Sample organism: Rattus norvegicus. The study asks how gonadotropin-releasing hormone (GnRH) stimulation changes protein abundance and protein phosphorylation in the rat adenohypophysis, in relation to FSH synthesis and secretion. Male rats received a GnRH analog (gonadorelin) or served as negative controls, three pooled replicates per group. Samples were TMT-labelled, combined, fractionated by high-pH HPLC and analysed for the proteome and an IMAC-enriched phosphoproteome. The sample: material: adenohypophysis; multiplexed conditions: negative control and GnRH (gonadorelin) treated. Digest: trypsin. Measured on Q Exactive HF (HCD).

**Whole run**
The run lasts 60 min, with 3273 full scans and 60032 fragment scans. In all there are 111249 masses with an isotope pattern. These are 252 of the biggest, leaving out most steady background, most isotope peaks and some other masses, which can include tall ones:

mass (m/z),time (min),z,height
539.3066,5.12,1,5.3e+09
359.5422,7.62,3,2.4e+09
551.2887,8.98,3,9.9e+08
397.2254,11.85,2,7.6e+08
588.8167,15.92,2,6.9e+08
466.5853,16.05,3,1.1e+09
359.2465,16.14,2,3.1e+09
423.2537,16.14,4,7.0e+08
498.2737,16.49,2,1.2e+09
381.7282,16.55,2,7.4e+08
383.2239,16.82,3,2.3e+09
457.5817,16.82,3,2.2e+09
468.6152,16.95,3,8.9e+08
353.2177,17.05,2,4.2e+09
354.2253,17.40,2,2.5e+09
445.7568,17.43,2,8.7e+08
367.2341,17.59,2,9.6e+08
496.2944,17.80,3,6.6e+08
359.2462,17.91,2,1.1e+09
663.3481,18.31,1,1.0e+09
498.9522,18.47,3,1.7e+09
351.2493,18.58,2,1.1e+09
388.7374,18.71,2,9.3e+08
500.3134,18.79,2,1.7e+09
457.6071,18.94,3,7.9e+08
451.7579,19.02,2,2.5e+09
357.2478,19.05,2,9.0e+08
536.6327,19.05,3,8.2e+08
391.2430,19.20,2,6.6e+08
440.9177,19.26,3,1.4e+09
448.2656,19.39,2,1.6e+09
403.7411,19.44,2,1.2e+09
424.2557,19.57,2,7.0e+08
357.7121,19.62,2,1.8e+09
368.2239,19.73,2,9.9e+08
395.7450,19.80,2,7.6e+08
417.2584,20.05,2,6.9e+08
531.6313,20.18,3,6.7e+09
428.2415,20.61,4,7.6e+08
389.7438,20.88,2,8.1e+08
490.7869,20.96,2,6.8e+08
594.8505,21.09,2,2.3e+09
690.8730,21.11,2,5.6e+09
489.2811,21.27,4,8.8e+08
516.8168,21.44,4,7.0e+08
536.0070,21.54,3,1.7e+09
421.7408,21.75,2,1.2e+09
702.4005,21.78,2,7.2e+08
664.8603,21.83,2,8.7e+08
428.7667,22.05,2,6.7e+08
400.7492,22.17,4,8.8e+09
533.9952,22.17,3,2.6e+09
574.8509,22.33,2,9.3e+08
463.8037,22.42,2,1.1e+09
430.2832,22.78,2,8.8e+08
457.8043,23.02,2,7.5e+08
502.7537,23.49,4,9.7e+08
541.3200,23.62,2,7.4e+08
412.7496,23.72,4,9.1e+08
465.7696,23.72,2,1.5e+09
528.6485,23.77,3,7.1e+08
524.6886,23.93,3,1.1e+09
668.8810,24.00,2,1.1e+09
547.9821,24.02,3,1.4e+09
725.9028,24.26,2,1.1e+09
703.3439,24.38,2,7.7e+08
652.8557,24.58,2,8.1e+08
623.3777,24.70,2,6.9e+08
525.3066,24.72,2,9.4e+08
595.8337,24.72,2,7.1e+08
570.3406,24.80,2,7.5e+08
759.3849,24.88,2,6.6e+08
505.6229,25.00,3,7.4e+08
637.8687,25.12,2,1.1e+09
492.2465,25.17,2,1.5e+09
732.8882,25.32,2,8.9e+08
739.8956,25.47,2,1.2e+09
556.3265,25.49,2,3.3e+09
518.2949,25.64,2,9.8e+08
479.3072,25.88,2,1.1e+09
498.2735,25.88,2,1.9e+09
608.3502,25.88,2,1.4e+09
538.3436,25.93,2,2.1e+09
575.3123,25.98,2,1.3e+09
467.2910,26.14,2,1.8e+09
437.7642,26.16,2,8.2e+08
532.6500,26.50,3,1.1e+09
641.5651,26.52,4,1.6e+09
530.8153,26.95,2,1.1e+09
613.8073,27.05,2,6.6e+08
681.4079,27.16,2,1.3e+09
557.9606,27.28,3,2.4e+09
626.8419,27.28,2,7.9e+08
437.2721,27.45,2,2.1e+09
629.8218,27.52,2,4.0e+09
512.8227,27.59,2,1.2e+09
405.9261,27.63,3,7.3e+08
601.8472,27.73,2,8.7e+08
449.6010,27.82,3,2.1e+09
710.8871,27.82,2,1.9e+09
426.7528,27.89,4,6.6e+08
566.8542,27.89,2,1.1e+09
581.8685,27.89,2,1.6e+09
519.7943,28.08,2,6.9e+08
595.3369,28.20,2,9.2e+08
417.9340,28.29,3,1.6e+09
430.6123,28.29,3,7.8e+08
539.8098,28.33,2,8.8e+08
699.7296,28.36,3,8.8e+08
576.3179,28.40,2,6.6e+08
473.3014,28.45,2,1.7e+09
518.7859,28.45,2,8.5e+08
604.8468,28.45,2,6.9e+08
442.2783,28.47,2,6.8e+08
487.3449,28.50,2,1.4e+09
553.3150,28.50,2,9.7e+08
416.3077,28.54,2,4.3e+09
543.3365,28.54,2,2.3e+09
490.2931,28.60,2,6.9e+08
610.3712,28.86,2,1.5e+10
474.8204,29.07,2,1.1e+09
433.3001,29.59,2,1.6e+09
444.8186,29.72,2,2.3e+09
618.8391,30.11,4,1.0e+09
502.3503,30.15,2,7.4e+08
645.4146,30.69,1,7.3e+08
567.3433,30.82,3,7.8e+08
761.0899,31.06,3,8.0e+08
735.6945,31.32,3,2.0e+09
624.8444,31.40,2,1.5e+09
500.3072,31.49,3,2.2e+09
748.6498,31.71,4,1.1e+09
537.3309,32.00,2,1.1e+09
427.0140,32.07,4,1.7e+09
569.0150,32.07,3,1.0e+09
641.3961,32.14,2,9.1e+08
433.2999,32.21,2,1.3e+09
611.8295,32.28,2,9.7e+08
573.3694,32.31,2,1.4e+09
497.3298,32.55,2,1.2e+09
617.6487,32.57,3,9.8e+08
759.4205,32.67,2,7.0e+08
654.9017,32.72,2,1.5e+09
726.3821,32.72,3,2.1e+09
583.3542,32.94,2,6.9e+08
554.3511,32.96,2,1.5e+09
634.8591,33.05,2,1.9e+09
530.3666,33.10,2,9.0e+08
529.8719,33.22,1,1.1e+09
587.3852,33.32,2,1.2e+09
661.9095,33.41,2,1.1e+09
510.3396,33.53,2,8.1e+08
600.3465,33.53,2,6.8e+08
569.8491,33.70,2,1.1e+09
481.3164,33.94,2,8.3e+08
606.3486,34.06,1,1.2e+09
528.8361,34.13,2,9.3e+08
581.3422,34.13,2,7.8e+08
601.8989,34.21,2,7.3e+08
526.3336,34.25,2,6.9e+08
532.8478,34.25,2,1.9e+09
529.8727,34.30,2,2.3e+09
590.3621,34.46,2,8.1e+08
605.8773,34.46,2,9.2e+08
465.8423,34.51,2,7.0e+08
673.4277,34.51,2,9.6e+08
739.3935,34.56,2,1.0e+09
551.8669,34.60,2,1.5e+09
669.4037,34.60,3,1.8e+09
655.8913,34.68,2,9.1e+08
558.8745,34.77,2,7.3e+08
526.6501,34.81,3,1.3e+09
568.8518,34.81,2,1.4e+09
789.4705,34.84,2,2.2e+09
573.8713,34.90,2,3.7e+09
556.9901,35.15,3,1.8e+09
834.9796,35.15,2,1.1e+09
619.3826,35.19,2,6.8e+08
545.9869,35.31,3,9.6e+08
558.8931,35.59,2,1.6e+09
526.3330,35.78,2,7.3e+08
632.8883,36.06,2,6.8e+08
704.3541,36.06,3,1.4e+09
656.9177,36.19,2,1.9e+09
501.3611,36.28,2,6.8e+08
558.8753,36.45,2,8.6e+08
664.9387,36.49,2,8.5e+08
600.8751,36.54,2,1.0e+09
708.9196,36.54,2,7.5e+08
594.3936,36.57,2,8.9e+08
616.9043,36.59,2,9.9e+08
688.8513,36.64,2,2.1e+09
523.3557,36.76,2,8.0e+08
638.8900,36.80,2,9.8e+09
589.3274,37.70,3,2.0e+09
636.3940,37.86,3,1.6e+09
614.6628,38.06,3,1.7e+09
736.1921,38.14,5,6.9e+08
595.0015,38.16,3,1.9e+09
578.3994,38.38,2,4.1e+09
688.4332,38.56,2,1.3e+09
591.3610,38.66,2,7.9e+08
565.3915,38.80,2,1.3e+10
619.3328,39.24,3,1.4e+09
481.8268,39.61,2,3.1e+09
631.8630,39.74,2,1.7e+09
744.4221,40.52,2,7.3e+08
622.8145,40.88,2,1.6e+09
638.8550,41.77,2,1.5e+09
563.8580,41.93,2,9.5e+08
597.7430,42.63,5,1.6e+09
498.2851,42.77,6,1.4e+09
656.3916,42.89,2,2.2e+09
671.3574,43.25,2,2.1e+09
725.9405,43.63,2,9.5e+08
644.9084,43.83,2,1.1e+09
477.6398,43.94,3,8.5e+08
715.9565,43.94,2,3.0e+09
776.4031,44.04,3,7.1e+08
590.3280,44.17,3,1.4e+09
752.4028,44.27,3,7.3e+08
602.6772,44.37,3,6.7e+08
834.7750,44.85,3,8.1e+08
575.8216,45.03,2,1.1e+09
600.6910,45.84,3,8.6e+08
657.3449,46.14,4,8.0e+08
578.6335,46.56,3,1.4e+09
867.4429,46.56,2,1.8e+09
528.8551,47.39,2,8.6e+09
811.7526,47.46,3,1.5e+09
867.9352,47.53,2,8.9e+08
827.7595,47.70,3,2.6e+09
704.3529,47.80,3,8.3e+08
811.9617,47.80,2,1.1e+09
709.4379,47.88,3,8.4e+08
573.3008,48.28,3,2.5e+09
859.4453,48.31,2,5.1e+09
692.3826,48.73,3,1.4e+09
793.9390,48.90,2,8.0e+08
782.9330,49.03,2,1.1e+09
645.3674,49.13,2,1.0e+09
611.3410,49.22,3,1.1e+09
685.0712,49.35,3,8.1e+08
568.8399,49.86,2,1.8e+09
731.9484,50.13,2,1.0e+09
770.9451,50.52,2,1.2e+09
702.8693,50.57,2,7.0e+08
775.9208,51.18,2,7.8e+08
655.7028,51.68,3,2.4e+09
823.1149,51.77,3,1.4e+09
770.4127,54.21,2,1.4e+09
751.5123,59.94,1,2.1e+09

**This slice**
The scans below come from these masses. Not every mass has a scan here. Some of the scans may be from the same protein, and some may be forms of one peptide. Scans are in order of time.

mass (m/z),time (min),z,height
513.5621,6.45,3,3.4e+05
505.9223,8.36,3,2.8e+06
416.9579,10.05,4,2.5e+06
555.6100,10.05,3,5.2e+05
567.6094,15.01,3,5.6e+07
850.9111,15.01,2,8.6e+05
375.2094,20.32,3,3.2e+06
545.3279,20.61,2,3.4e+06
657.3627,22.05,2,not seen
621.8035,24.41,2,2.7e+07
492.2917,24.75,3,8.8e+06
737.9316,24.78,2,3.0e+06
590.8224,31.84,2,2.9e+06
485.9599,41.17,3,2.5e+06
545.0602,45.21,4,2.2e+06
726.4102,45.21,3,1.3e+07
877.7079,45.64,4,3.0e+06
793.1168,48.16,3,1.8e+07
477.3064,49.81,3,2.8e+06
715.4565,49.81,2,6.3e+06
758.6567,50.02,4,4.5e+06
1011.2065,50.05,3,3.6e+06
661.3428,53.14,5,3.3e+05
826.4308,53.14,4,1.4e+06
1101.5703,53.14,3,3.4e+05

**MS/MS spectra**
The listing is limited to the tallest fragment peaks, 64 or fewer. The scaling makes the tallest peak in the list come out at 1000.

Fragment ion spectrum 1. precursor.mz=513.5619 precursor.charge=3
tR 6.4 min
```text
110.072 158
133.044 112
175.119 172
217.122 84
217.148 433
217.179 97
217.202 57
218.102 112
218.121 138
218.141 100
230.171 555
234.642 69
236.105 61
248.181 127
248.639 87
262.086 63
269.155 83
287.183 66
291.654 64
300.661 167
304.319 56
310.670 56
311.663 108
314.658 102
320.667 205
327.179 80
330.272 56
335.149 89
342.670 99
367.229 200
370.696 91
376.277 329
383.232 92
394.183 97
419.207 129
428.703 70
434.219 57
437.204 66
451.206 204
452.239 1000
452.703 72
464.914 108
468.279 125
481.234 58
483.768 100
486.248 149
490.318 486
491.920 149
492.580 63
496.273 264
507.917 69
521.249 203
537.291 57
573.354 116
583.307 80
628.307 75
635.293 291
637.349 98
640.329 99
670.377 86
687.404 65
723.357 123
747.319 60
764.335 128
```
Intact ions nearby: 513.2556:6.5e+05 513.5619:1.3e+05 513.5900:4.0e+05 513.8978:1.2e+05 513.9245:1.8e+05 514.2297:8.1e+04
Proposed peptide: (+229.16)-HTC(+57.02)M(+15.99)ENSVC(+57.02)R
Probability: 0.99
Protein: Protein kinase C-binding protein NELL2 (Nell2, Q62918)
Marked peaks: immonium H 110.072; immonium C(cam) 133.044; y1 175.119; cleaved tag 230.171; b2++ 234.642; b3++ 314.658; y2 335.149; b1 367.229; y3 434.219; b5++ 452.703; b2 468.279; y4 521.249; b3 628.307; y5 635.293; y6 764.335

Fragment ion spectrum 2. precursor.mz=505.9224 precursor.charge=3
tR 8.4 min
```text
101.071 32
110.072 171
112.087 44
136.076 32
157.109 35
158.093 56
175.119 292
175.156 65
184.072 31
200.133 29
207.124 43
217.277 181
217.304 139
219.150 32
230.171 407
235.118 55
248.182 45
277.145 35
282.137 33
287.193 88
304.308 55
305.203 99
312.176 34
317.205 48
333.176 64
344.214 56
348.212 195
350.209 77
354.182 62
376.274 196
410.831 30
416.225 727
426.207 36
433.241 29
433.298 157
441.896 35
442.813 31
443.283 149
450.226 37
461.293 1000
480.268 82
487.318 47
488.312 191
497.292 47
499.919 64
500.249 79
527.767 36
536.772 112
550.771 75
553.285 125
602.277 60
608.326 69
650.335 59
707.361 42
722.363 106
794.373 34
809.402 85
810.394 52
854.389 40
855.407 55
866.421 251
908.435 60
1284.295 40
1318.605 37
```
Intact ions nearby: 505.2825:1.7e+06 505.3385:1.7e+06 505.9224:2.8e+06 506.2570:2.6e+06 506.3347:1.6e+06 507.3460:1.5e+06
Proposed peptide: (+229.16)-SYQGGSGPHPSGR
Probability: 0.99
Protein: Cap binding complex dependent translation initiation factor (Ctif, D3ZD47)
Marked peaks: immonium Q 101.071; immonium H 110.072; immonium R-NH3 112.087; immonium Y 136.076; y1-H2O 157.109; y1-NH3 158.093; y1 175.119; cleaved tag 230.171; y5++ 277.145; b1 317.205; y7++ 354.182; y4 416.225; y9++ 426.207; b2 480.268; precursor-H2O+++ 499.919; precursor-NH3+++ 500.249; b9++ 550.771; y5 553.285; b3 608.326; y6 650.335; y7 707.361; b5 722.363; b6 809.402; b7 866.421; y10 908.435

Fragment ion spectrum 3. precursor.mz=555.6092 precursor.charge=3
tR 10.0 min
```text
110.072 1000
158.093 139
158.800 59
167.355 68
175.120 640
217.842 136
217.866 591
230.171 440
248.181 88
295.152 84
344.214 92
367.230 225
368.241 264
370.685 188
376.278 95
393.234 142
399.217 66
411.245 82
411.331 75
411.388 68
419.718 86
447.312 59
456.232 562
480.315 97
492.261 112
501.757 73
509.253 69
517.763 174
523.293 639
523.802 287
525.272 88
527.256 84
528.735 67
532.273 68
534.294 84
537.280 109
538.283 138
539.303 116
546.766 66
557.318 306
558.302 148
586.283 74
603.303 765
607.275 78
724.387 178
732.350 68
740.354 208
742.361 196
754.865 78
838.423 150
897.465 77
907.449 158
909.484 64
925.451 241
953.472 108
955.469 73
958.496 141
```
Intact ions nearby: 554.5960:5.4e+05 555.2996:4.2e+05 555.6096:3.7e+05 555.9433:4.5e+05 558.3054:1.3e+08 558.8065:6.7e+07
Proposed peptide: (+229.16)-HLEN(+0.98)NSHFGSHR
Probability: 0.85
Other candidates: (+229.16)-HLENN(+0.98)SHFGSHR, probability 0.15
Protein: ATP-dependent RNA helicase A (Dhx9, A0A8I6ABZ7)
Marked peaks, assuming the first: immonium H 110.072; y1-NH3 158.093; y1 175.120; cleaved tag 230.171; y2-NH3 295.152; b1 367.230; y6++ 370.685; b5++ 419.718; y4 456.232; b2 480.315; y9++ 528.735; y5 603.303; b4 724.387; y6 740.354; b5 838.423; a6 897.465; b6-H2O 907.449; b6 925.451

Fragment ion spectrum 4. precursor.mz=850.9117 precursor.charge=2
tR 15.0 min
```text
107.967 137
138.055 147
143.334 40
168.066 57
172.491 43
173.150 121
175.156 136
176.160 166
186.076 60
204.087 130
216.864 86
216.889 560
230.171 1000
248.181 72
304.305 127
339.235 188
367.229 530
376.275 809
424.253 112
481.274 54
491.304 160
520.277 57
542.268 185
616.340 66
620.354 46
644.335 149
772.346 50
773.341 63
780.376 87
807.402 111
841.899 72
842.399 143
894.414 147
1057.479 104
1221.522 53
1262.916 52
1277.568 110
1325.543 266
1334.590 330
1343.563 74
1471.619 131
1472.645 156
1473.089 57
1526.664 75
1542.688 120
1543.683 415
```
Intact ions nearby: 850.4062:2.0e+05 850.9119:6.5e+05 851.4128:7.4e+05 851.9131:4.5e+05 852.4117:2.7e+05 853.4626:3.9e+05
Proposed peptide: (+229.16)-HGGYYNC(+57.02)EDK(+229.16)
Probability: 0.99
Protein: Tissue alpha-L-fucosidase (Fuca1, P17164)
Marked peaks: cleaved tag 230.171; a1 339.235; b1 367.229; y1 376.275; b2 424.253; b3 481.274; y2 491.304; a4 616.340; y3 620.354; b4 644.335; y4 780.376; b5 807.402; precursor-H2O++ 841.899; precursor-NH3++ 842.399; y5 894.414; y6 1057.479; y8 1277.568; b9 1325.543; y9 1334.590

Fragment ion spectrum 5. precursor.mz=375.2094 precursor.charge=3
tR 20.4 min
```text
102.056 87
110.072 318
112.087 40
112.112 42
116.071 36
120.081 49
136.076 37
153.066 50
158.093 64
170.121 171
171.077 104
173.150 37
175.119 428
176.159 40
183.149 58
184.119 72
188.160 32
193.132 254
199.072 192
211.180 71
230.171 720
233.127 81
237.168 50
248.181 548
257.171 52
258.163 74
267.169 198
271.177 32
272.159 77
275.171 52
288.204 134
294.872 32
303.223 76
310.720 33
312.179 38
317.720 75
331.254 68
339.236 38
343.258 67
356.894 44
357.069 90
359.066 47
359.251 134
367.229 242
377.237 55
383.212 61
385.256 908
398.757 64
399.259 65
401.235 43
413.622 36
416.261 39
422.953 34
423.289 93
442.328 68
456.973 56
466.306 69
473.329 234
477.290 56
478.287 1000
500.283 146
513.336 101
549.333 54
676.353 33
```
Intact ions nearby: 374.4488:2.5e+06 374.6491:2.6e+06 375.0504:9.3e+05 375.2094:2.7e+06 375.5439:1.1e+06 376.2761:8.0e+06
Proposed peptide: unidentified

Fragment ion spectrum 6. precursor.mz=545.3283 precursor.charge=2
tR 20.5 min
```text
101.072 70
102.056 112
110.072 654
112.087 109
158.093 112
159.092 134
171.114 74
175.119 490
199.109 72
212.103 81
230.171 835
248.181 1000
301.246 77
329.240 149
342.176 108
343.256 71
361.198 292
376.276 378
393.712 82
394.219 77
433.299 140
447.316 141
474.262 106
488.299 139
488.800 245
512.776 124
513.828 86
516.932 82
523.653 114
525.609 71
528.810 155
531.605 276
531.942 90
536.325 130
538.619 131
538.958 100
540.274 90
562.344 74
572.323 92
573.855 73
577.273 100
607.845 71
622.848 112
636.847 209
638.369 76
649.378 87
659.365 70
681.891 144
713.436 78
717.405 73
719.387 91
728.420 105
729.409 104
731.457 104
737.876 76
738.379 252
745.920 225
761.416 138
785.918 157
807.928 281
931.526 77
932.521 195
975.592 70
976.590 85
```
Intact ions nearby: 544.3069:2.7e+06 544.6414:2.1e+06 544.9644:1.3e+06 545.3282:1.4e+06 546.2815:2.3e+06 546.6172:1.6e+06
Proposed peptide: (+229.16)-VLTTSPSR
Probability: 0.90
Protein: Pleckstrin homology-like domain, family B, member 1 (Phldb1, A0ABK0LXJ5)
Marked peaks: immonium R-NH3 112.087; y1-NH3 158.093; y1 175.119; cleaved tag 230.171; a1 301.246; b1 329.240; y3-NH3 342.176; precursor-H2O++ 536.325; b5-H2O 713.436; b5 731.457; y7 761.416

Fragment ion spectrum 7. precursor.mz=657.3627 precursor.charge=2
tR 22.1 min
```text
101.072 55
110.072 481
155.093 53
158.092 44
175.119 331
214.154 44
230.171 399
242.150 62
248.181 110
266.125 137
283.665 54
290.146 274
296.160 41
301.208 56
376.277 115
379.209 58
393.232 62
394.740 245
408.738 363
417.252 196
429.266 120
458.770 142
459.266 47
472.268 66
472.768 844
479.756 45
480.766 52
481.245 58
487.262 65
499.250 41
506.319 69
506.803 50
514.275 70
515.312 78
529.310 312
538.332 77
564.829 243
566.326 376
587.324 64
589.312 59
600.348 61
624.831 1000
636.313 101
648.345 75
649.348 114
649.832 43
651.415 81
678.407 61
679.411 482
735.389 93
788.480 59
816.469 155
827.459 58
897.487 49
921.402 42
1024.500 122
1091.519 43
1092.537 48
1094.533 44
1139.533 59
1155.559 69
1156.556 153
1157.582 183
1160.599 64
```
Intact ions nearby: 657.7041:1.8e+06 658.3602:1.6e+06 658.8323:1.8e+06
Proposed peptide: (+229.16)-LAHFEPSQR
Probability: 0.50
Other candidates: anything else, probability 0.50
Protein: ATP-dependent RNA helicase A (Dhx9, A0A8I6ABZ7), if the peptide is right
Marked peaks: immonium Q 101.072; immonium H 110.072; y1-NH3 158.092; y1 175.119; cleaved tag 230.171; y4 487.262; precursor-H2O++ 648.345; b5 827.459

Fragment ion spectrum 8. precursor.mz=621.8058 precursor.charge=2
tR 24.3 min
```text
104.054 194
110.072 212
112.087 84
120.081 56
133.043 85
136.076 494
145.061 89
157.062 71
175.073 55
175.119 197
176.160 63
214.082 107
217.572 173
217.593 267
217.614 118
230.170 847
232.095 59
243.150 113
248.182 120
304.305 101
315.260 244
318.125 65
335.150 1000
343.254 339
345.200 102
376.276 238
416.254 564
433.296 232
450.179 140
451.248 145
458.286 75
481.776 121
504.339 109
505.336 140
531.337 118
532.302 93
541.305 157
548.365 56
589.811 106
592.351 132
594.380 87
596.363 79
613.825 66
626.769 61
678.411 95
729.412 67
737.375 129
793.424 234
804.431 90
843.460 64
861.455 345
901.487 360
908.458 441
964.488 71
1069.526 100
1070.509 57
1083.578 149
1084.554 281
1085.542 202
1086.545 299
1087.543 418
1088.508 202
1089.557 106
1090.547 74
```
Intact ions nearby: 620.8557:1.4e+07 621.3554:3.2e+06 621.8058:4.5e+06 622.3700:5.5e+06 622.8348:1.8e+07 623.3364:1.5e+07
Proposed peptide: (+229.16)-TTVFDDC(+57.02)R
Probability: 0.98
Protein: Syntaxin binding protein 3 (Stxbp3, Q99PV2)
Marked peaks: immonium R-NH3 112.087; immonium F 120.081; immonium C(cam) 133.043; y1 175.119; cleaved tag 230.170; y2-NH3 318.125; y2 335.150; y3 450.179; b3 531.337; b4 678.411; b5 793.424; b6 908.458

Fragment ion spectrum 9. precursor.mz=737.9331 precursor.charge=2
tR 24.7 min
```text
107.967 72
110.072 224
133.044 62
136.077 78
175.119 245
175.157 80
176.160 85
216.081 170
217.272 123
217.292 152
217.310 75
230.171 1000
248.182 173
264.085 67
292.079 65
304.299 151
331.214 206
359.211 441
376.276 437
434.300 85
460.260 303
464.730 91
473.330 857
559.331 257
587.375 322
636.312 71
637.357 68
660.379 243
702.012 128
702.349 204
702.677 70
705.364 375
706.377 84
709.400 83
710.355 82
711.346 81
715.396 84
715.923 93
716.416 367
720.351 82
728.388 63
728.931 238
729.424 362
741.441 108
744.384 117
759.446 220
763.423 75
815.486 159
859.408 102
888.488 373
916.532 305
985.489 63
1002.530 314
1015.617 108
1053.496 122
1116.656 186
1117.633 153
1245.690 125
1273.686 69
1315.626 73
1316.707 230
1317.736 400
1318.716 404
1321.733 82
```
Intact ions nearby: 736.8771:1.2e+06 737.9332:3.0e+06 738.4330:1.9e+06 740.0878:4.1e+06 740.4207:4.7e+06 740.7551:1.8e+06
Proposed peptide: (+229.16)-ETVTVENPK(+229.16)
Probability: 0.99
Protein: Cap binding complex dependent translation initiation factor (Ctif, D3ZD47)
Marked peaks: cleaved tag 230.171; a1 331.214; b1 359.211; y1 376.276; b2 460.260; y2 473.330; b3 559.331; y3 587.375; b4 660.379; y4 716.416; precursor-H2O++ 728.931; precursor-NH3++ 729.424; b5-H2O 741.441; b5 759.446; y5 815.486; b6 888.488; y6 916.532; b7 1002.530; y8 1116.656

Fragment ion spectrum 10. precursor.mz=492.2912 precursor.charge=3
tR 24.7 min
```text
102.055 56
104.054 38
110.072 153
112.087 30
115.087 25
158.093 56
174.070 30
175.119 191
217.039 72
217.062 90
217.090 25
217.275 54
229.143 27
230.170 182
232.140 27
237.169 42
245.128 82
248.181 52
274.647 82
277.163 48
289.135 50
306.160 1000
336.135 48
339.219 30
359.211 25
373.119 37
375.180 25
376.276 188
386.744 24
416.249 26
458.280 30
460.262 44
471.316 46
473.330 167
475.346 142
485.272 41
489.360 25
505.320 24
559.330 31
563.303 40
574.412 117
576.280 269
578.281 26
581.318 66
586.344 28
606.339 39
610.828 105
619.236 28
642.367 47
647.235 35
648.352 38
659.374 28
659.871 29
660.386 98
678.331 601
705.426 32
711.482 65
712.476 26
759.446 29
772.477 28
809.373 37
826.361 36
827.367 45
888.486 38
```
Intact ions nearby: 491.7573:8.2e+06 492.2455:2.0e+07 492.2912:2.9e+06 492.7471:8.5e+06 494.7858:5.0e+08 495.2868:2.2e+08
The same neutral mass as scan 9, in a different charge state and at about the same time. Shared peaks include that scan's b1, b2, b3, b5, b6, y1 and y2.
Proposed peptide: (+229.16)-ETVTVENPK(+229.16)
Probability: 0.90
Protein: Cap binding complex dependent translation initiation factor (Ctif, D3ZD47)
Marked peaks: immonium E 102.055; cleaved tag 230.170; y2++ 237.169; b1 359.211; y1 376.276; b2 460.262; y2 473.330; b3 559.330; b4-H2O 642.367; b5 759.446; b6 888.486

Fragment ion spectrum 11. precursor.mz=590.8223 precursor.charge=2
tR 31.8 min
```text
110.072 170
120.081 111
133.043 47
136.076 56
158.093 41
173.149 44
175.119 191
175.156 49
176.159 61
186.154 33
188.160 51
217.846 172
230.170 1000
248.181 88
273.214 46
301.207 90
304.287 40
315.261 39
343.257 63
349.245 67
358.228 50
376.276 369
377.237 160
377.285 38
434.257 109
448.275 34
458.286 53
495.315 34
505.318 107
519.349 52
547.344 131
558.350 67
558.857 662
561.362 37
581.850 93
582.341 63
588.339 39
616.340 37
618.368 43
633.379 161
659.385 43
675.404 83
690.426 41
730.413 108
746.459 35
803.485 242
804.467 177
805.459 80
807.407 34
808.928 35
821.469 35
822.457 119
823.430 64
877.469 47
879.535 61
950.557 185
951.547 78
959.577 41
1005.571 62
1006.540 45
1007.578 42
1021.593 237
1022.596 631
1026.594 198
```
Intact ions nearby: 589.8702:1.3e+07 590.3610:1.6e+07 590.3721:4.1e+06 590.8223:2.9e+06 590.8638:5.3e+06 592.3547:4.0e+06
Proposed peptide: (+229.16)-QMVAAFER
Probability: 0.90
Protein: Coenzyme Q-binding protein COQ10 homolog B, mitochondrial (Coq10b, Q5I0I9)
Marked peaks: immonium F 120.081; y1-NH3 158.093; y1 175.119; cleaved tag 230.170; b1 358.228; b3 588.339; b4 659.385; b5 730.413; b6 877.469; b7 1006.540

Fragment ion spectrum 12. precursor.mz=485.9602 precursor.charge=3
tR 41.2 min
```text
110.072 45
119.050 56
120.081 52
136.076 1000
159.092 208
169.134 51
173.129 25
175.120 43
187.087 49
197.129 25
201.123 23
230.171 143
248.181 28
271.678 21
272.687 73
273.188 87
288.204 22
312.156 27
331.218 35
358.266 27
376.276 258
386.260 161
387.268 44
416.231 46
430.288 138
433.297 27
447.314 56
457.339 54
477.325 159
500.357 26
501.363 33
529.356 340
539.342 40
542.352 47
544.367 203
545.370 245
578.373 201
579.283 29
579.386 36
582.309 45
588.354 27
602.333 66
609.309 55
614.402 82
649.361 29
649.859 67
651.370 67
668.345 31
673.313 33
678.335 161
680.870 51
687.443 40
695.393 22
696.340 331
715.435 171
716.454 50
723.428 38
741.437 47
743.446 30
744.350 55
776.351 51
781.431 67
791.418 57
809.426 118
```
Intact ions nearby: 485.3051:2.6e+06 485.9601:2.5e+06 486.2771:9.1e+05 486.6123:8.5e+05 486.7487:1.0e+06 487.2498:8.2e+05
Proposed peptide: (+229.16)-TVVWYTTK(+229.16)
Probability: 0.99
Protein: Tissue alpha-L-fucosidase (Fuca1, P17164)
Marked peaks: immonium Y 136.076; immonium W 159.092; cleaved tag 230.171; b1 331.218; y1-H2O 358.266; y1 376.276; b2 430.288; y2 477.325; a3 501.363; b3 529.356; y3 578.373; a4 687.443; b4 715.435; y4-H2O 723.428; y4 741.437

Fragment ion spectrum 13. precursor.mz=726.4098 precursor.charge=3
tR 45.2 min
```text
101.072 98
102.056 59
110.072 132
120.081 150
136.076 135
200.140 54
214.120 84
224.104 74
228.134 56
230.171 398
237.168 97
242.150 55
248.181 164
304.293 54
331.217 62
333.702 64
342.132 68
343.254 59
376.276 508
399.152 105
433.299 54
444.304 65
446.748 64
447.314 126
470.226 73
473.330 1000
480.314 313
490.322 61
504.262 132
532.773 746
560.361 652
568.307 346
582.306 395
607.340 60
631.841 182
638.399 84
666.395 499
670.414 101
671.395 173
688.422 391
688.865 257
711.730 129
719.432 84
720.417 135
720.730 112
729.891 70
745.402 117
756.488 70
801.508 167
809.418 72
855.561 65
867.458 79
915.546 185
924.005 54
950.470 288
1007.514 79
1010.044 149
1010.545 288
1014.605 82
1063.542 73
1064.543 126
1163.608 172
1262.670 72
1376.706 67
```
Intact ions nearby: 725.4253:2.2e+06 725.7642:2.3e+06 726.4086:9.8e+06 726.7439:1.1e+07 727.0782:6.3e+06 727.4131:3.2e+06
Proposed peptide: (+229.16)-LHWPEDGVVNLQSPK(+229.16)
Probability: 0.99
Protein: Tissue alpha-L-fucosidase (Fuca1, P17164)
Marked peaks: immonium Q 101.072; immonium E 102.056; immonium H 110.072; int NL-CO 200.140; int VN 214.120; int NL 228.134; cleaved tag 230.171; y2++ 237.168; int LQ 242.150; b3++ 333.702; int PED 342.132; b1 343.254; y1 376.276; int PEDG 399.152; b5++ 446.748; y2 473.330; b2 480.314; b6++ 504.262; b7++ 532.773; y3 560.361; b8++ 582.306; b9++ 631.841; a3 638.399; b3 666.395; y4-H2O 670.414; y4-NH3 671.395; y4 688.422; b10++ 688.865; precursor-NH3+++ 720.730; b11++ 745.402; y5 801.508; y6 915.546; b6 1007.514; b7 1064.543; b8 1163.608; b9 1262.670; b10 1376.706

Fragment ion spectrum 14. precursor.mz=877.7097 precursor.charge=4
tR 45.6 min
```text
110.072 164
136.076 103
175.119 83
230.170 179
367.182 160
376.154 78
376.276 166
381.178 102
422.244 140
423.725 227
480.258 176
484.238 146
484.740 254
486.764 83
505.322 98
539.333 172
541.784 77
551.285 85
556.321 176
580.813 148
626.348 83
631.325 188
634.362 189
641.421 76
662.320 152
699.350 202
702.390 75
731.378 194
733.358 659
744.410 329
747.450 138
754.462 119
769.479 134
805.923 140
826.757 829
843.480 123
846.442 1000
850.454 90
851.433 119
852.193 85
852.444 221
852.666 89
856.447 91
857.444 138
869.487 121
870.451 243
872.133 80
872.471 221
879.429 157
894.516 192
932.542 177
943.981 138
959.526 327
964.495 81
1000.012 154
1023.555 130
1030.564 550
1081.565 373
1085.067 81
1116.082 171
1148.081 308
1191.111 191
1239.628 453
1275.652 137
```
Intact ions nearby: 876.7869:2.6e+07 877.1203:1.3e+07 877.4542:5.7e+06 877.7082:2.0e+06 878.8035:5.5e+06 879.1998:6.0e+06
Proposed peptide: (+229.16)-SSEEALIAPPDAVAVDC(+57.02)K(+229.16)DPDDVVPVGQR
Probability: 0.99
Protein: Integral membrane protein 2B (Itm2b, Q5XIE8)
Marked peaks: y1 175.119; cleaved tag 230.170; int APPD 381.178; int PPDAVA 551.285; y5 556.321; b4 662.320; b5 733.358; y7 754.462; y21+++ 826.757; b6 846.442; y13++ 857.444; y8 869.487; b7 959.526; y15++ 964.495; y16++ 1000.012; b8 1030.564; y10 1081.565; y18++ 1085.067; y20++ 1191.111; y21++ 1239.628
Looks chimeric with: (+229.16)-VNVVQYPELSDHEFIEEK(+229.16)/3 at m/z 878.47, with y1 376.276; y2 505.322; y3 634.362; b4 641.421; y4 747.450; b5 769.479; y5 894.516; b6 932.542; y6 1023.555; y8 1275.652

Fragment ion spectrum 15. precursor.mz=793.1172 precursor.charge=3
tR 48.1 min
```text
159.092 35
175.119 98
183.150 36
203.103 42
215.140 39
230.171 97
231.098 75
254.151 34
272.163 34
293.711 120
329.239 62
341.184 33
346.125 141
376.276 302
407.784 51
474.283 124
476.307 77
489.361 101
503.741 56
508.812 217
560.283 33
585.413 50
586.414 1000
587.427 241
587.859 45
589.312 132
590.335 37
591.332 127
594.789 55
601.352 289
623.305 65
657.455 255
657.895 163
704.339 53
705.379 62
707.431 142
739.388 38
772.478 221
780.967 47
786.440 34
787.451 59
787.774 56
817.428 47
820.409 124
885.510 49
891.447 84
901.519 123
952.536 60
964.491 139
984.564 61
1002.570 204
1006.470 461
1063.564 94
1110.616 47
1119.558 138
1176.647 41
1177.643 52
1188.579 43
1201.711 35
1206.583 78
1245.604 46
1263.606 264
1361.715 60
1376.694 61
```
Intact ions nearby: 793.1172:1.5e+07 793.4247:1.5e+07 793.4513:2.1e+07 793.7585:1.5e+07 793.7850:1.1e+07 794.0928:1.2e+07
Proposed peptide: (+229.16)-K(+229.16)VQSDGQIVFIDDWIR
Probability: 0.99
Protein: ATP-dependent RNA helicase A (Dhx9, A0A8I6ABZ7)
Marked peaks: immonium W 159.092; y1 175.119; cleaved tag 230.171; b3++ 407.784; y3 474.283; b5++ 508.812; b1 587.427; y4 589.312; b7++ 601.352; b8++ 657.895; y5 704.339; b9++ 707.431; b10++ 780.967; precursor-NH3+++ 787.451; y6 817.428; b13++ 952.536; y7 964.491; y8 1063.564; y9 1176.647; y9 M+1 1177.643; b7 1201.711; y11 1361.715

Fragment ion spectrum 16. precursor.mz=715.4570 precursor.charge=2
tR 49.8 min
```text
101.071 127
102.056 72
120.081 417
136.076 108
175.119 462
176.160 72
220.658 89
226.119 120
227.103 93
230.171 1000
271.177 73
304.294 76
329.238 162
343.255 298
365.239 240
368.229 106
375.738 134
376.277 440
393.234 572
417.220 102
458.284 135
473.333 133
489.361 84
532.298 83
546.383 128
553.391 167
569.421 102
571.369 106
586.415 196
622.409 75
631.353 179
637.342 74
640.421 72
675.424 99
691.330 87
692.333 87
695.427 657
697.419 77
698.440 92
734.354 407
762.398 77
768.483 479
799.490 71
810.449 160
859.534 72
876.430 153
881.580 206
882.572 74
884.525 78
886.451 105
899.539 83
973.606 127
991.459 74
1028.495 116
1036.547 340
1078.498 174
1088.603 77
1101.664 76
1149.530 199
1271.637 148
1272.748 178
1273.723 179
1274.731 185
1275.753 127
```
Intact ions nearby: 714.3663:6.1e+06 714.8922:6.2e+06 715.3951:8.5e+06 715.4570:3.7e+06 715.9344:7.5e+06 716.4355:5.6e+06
Proposed peptide: (+229.16)-VLQ(+0.98)ALEGLK(+229.16)
Probability: 0.75
Other candidates: anything else, probability 0.25
Protein: Small ribosomal subunit protein eS19 (Rps19, P17074), if the peptide is right
Marked peaks: immonium E 102.056; cleaved tag 230.171; b1 329.238; y1 376.277; y2 489.361; y3 546.383; b3 571.369; y4 675.424; y6 859.534; b6 884.525; y8 1101.664

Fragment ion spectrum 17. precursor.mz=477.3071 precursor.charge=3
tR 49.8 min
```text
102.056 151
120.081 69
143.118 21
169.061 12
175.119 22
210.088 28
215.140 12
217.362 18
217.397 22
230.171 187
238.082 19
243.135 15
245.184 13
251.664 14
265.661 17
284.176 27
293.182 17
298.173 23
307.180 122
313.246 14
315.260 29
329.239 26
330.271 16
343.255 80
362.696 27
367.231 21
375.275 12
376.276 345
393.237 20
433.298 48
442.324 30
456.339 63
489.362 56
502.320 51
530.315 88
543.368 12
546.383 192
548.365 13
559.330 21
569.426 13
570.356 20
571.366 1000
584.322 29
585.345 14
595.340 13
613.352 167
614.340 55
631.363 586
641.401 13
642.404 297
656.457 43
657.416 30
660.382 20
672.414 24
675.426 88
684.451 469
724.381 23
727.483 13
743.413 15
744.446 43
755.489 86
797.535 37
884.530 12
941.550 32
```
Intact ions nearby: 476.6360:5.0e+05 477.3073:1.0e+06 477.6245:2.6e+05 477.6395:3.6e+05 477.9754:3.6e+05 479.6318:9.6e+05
Proposed peptide: (+229.16)-VLQ(+0.98)ALEGLK(+229.16)
Probability: 0.99
Protein: Small ribosomal subunit protein eS19 (Rps19, P17074)
Marked peaks: immonium E 102.056; int LQ(+0.98)-CO 215.140; cleaved tag 230.171; int LQ(+0.98) 243.135; y2++ 245.184; b1 329.239; y1 376.276; b2 442.324; y2 489.362; a3 543.368; y3 546.383; b3 571.366; b4 642.404; y4-H2O 657.416; y4 675.426; b5 755.489; b6 884.530; b7 941.550

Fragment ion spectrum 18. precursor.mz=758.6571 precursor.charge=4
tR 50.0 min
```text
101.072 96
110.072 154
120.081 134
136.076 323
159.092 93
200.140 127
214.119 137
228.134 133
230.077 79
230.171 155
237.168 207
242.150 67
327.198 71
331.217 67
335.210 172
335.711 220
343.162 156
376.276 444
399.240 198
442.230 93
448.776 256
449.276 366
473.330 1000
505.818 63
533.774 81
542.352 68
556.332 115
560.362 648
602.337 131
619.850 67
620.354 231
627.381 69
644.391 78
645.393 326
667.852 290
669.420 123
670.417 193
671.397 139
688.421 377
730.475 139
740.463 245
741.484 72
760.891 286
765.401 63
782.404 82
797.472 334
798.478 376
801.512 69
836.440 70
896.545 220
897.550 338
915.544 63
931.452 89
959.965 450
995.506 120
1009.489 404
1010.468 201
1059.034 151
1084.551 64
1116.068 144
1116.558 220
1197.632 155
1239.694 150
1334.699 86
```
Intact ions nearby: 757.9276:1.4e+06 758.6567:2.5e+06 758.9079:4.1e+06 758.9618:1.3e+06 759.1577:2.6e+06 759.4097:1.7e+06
Against scan 13, this peptide measures about 854.39 Da heavier. Recurring here: that scan's y1, y2, y2++, y3, y4, y5 and y6. Shifted by that mass, divided by the ion's charge: scan 13's b1 to 1197.632 (b9 here), b2 to 1334.699 (b10 here), b3++ to 760.891 (b11++ here), b6++ to 931.452 (b14++ here), b7++ to 959.965 (b15++ here).
Proposed peptide: (+229.16)-DSAVYATFLHWPEDGVVNLQSPK(+229.16)
Probability: 0.99
Protein: Tissue alpha-L-fucosidase (Fuca1, P17164)
Marked peaks: immonium Q 101.072; immonium H 110.072; immonium F 120.081; immonium Y 136.076; immonium W 159.092; int NL-CO 200.140; int VN 214.119; int NL 228.134; cleaved tag 230.171; y2++ 237.168; int LQ 242.150; y4-H2O++ 335.711; y1 376.276; y6-H2O++ 449.276; y2 473.330; y3-H2O 542.352; y3 560.362; b4 602.337; b10++ 667.852; y4-NH3 671.397; y4 688.421; b11++ 760.891; b5 765.401; y5 801.512; b6 836.440; y6 915.544; b14++ 931.452; b15++ 959.965; b17++ 1059.034; b8 1084.551; b9 1197.632; b10 1334.699

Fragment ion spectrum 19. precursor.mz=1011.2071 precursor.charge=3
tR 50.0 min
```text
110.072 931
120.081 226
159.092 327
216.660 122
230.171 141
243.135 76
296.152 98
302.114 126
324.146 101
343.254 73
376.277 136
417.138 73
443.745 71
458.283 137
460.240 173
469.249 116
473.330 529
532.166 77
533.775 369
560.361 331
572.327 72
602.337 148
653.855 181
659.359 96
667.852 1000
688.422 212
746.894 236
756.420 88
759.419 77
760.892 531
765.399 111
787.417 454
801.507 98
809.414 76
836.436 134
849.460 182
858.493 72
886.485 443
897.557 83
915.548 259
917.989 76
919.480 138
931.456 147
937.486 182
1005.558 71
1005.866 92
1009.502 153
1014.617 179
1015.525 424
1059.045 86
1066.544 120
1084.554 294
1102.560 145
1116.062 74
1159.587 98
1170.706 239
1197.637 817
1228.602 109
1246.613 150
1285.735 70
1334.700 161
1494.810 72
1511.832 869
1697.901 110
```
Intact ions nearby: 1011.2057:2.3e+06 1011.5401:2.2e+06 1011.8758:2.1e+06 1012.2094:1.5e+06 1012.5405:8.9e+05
The same neutral mass as scan 18, at another charge and at about the same time. The peaks in common include scan 18's b11++, b14++, y1, y2, y3, y4, y5 and y6.
Proposed peptide: (+229.16)-DSAVYATFLHWPEDGVVNLQSPK(+229.16)
Probability: 0.99
Protein: Tissue alpha-L-fucosidase (Fuca1, P17164)
Marked peaks: immonium H 110.072; immonium F 120.081; immonium W 159.092; cleaved tag 230.171; int HW-CO 296.152; int HW 324.146; y1 376.277; y2 473.330; y3 560.361; b4 602.337; b10++ 667.852; y4 688.422; y12++ 756.420; b11++ 760.892; b5 765.399; y5 801.507; b12++ 809.414; b6 836.436; y13++ 849.460; y6 915.548; y14++ 917.989; b7-H2O 919.480; b14++ 931.456; b7 937.486; b16++ 1009.502; y7 1014.617; b8-H2O 1066.544; b8 1084.554; b18++ 1116.062; y9 1170.706; b9 1197.637; y10 1285.735; b10 1334.700; y12-NH3 1494.810; y12 1511.832; y13 1697.901

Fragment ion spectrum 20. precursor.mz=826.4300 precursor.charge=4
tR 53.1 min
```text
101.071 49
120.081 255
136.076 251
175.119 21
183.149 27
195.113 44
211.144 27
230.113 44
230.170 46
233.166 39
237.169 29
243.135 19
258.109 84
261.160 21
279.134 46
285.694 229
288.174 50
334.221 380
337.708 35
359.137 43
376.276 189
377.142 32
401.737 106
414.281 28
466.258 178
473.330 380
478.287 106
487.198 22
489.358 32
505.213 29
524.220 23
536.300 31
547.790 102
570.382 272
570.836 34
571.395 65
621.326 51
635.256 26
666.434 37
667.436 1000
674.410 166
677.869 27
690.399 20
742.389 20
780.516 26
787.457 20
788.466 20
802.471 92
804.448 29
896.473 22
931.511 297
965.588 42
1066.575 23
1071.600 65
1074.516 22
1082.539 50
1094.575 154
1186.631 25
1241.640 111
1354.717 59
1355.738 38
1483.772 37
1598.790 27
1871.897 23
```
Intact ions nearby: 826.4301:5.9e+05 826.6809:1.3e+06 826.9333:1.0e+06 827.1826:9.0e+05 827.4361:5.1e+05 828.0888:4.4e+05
Proposed peptide: (+229.16)-TFPVQEYFLEDC(+57.02)IQM(+15.99)TQFIPPPK(+229.16)
Probability: 0.99
Protein: ATP-dependent RNA helicase A (Dhx9, A0A8I6ABZ7)
Marked peaks: immonium Q 101.071; immonium F 120.081; immonium Y 136.076; int IP-CO 183.149; int PP 195.113; int IP 211.144; int TQ 230.113; cleaved tag 230.170; int FL-CO 233.166; y2++ 237.169; int LE 243.135; int QE 258.109; int FL 261.160; y3++ 285.694; y4++ 334.221; y1 376.276; y2 473.330; b2 478.287; int M(+15.99)TQF 524.220; y3 570.382; y4 667.436; b4 674.410; y5 780.516; b5 802.471; b6 931.511; a7 1066.575; b7 1094.575; b8 1241.640; b9 1354.717; b10 1483.772; b11 1598.790; b13 1871.897

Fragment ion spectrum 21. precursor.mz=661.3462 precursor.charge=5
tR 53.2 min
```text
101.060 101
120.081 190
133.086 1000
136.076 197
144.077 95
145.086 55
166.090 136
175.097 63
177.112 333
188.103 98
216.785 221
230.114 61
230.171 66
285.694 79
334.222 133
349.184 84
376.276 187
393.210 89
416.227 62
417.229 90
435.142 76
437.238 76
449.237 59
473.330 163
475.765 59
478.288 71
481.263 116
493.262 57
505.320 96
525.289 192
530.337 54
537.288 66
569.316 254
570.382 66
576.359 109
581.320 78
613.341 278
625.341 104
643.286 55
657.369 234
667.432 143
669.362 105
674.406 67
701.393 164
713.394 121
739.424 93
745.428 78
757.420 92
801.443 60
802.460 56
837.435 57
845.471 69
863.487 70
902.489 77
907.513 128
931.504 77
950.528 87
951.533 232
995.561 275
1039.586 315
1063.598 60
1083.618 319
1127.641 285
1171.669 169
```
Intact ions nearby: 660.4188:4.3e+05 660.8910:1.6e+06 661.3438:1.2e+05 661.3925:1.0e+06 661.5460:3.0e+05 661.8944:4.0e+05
Same neutral mass as scan 20, at another charge and at about the same time. Shared peaks include that scan's b5, b6, y1, y2, y3, y3++, y4 and y4++.
Proposed peptide: (+229.16)-TFPVQEYFLEDC(+57.02)IQM(+15.99)TQFIPPPK(+229.16)
Probability: 0.90
Protein: ATP-dependent RNA helicase A (Dhx9, A0A8I6ABZ7)
Marked peaks: immonium F 120.081; immonium Y 136.076; cleaved tag 230.171; y3++ 285.694; y4++ 334.222; y1 376.276; y2 473.330; b2 478.288; y3 570.382; y4 667.432; b4 674.406; b5 802.460; b6 931.504

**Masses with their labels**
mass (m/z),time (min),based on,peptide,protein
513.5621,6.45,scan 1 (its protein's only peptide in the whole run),(+229.16)-HTC(+57.02)M(+15.99)ENSVC(+57.02)R,Nell2 (rests on one peptide)
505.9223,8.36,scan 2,(+229.16)-SYQGGSGPHPSGR,Ctif
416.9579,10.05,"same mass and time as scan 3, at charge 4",(+229.16)-HLEN(+0.98)NSHFGSHR (site uncertain),Dhx9
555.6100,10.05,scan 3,(+229.16)-HLEN(+0.98)NSHFGSHR (site uncertain),Dhx9
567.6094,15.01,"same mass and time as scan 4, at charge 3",(+229.16)-HGGYYNC(+57.02)EDK(+229.16),Fuca1
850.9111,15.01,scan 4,(+229.16)-HGGYYNC(+57.02)EDK(+229.16),Fuca1
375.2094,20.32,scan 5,unassigned,-
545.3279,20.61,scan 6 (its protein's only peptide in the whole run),(+229.16)-VLTTSPSR,Phldb1 (rests on one peptide)
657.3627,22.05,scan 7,(+229.16)-LAHFEPSQR (uncertain),"Dhx9, if the peptide is right"
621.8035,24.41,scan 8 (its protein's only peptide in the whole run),(+229.16)-TTVFDDC(+57.02)R,Stxbp3 (rests on one peptide)
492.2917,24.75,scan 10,(+229.16)-ETVTVENPK(+229.16),Ctif
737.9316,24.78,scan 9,(+229.16)-ETVTVENPK(+229.16),Ctif
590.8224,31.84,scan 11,(+229.16)-QMVAAFER,Coq10b
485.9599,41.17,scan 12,(+229.16)-TVVWYTTK(+229.16),Fuca1
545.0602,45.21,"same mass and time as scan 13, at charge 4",(+229.16)-LHWPEDGVVNLQSPK(+229.16),Fuca1
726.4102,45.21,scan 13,(+229.16)-LHWPEDGVVNLQSPK(+229.16),Fuca1
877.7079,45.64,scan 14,(+229.16)-SSEEALIAPPDAVAVDC(+57.02)K(+229.16)DPDDVVPVGQR,Itm2b
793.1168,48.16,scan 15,(+229.16)-K(+229.16)VQSDGQIVFIDDWIR,Dhx9
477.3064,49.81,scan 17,(+229.16)-VLQ(+0.98)ALEGLK(+229.16),Rps19
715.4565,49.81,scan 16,(+229.16)-VLQ(+0.98)ALEGLK(+229.16) (uncertain),"Rps19, if the peptide is right"
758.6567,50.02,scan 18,(+229.16)-DSAVYATFLHWPEDGVVNLQSPK(+229.16),Fuca1
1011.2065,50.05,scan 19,(+229.16)-DSAVYATFLHWPEDGVVNLQSPK(+229.16),Fuca1
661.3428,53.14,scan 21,(+229.16)-TFPVQEYFLEDC(+57.02)IQM(+15.99)TQFIPPPK(+229.16),Dhx9
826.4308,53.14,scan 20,(+229.16)-TFPVQEYFLEDC(+57.02)IQM(+15.99)TQFIPPPK(+229.16),Dhx9
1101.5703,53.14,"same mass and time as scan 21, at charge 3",(+229.16)-TFPVQEYFLEDC(+57.02)IQM(+15.99)TQFIPPPK(+229.16),Dhx9

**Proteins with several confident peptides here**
- Scans 2, 9 and 10: 2 peptides of Cap binding complex dependent translation initiation factor (Ctif, D3ZD47). These scans cover residues 226-238 and 273-281 of its 623 residues.
- Scans 3, 15, 20 and 21: 3 peptides of ATP-dependent RNA helicase A (Dhx9, A0A8I6ABZ7). These scans cover residues 570-592, 672-683 and 1077-1092 of its 1392 residues. Scan 7 may belong here too.
- Scans 4, 12, 13, 18 and 19: 4 peptides of Tissue alpha-L-fucosidase (Fuca1, P17164). These scans cover residues 269-278 and 380-410 of its 462 residues.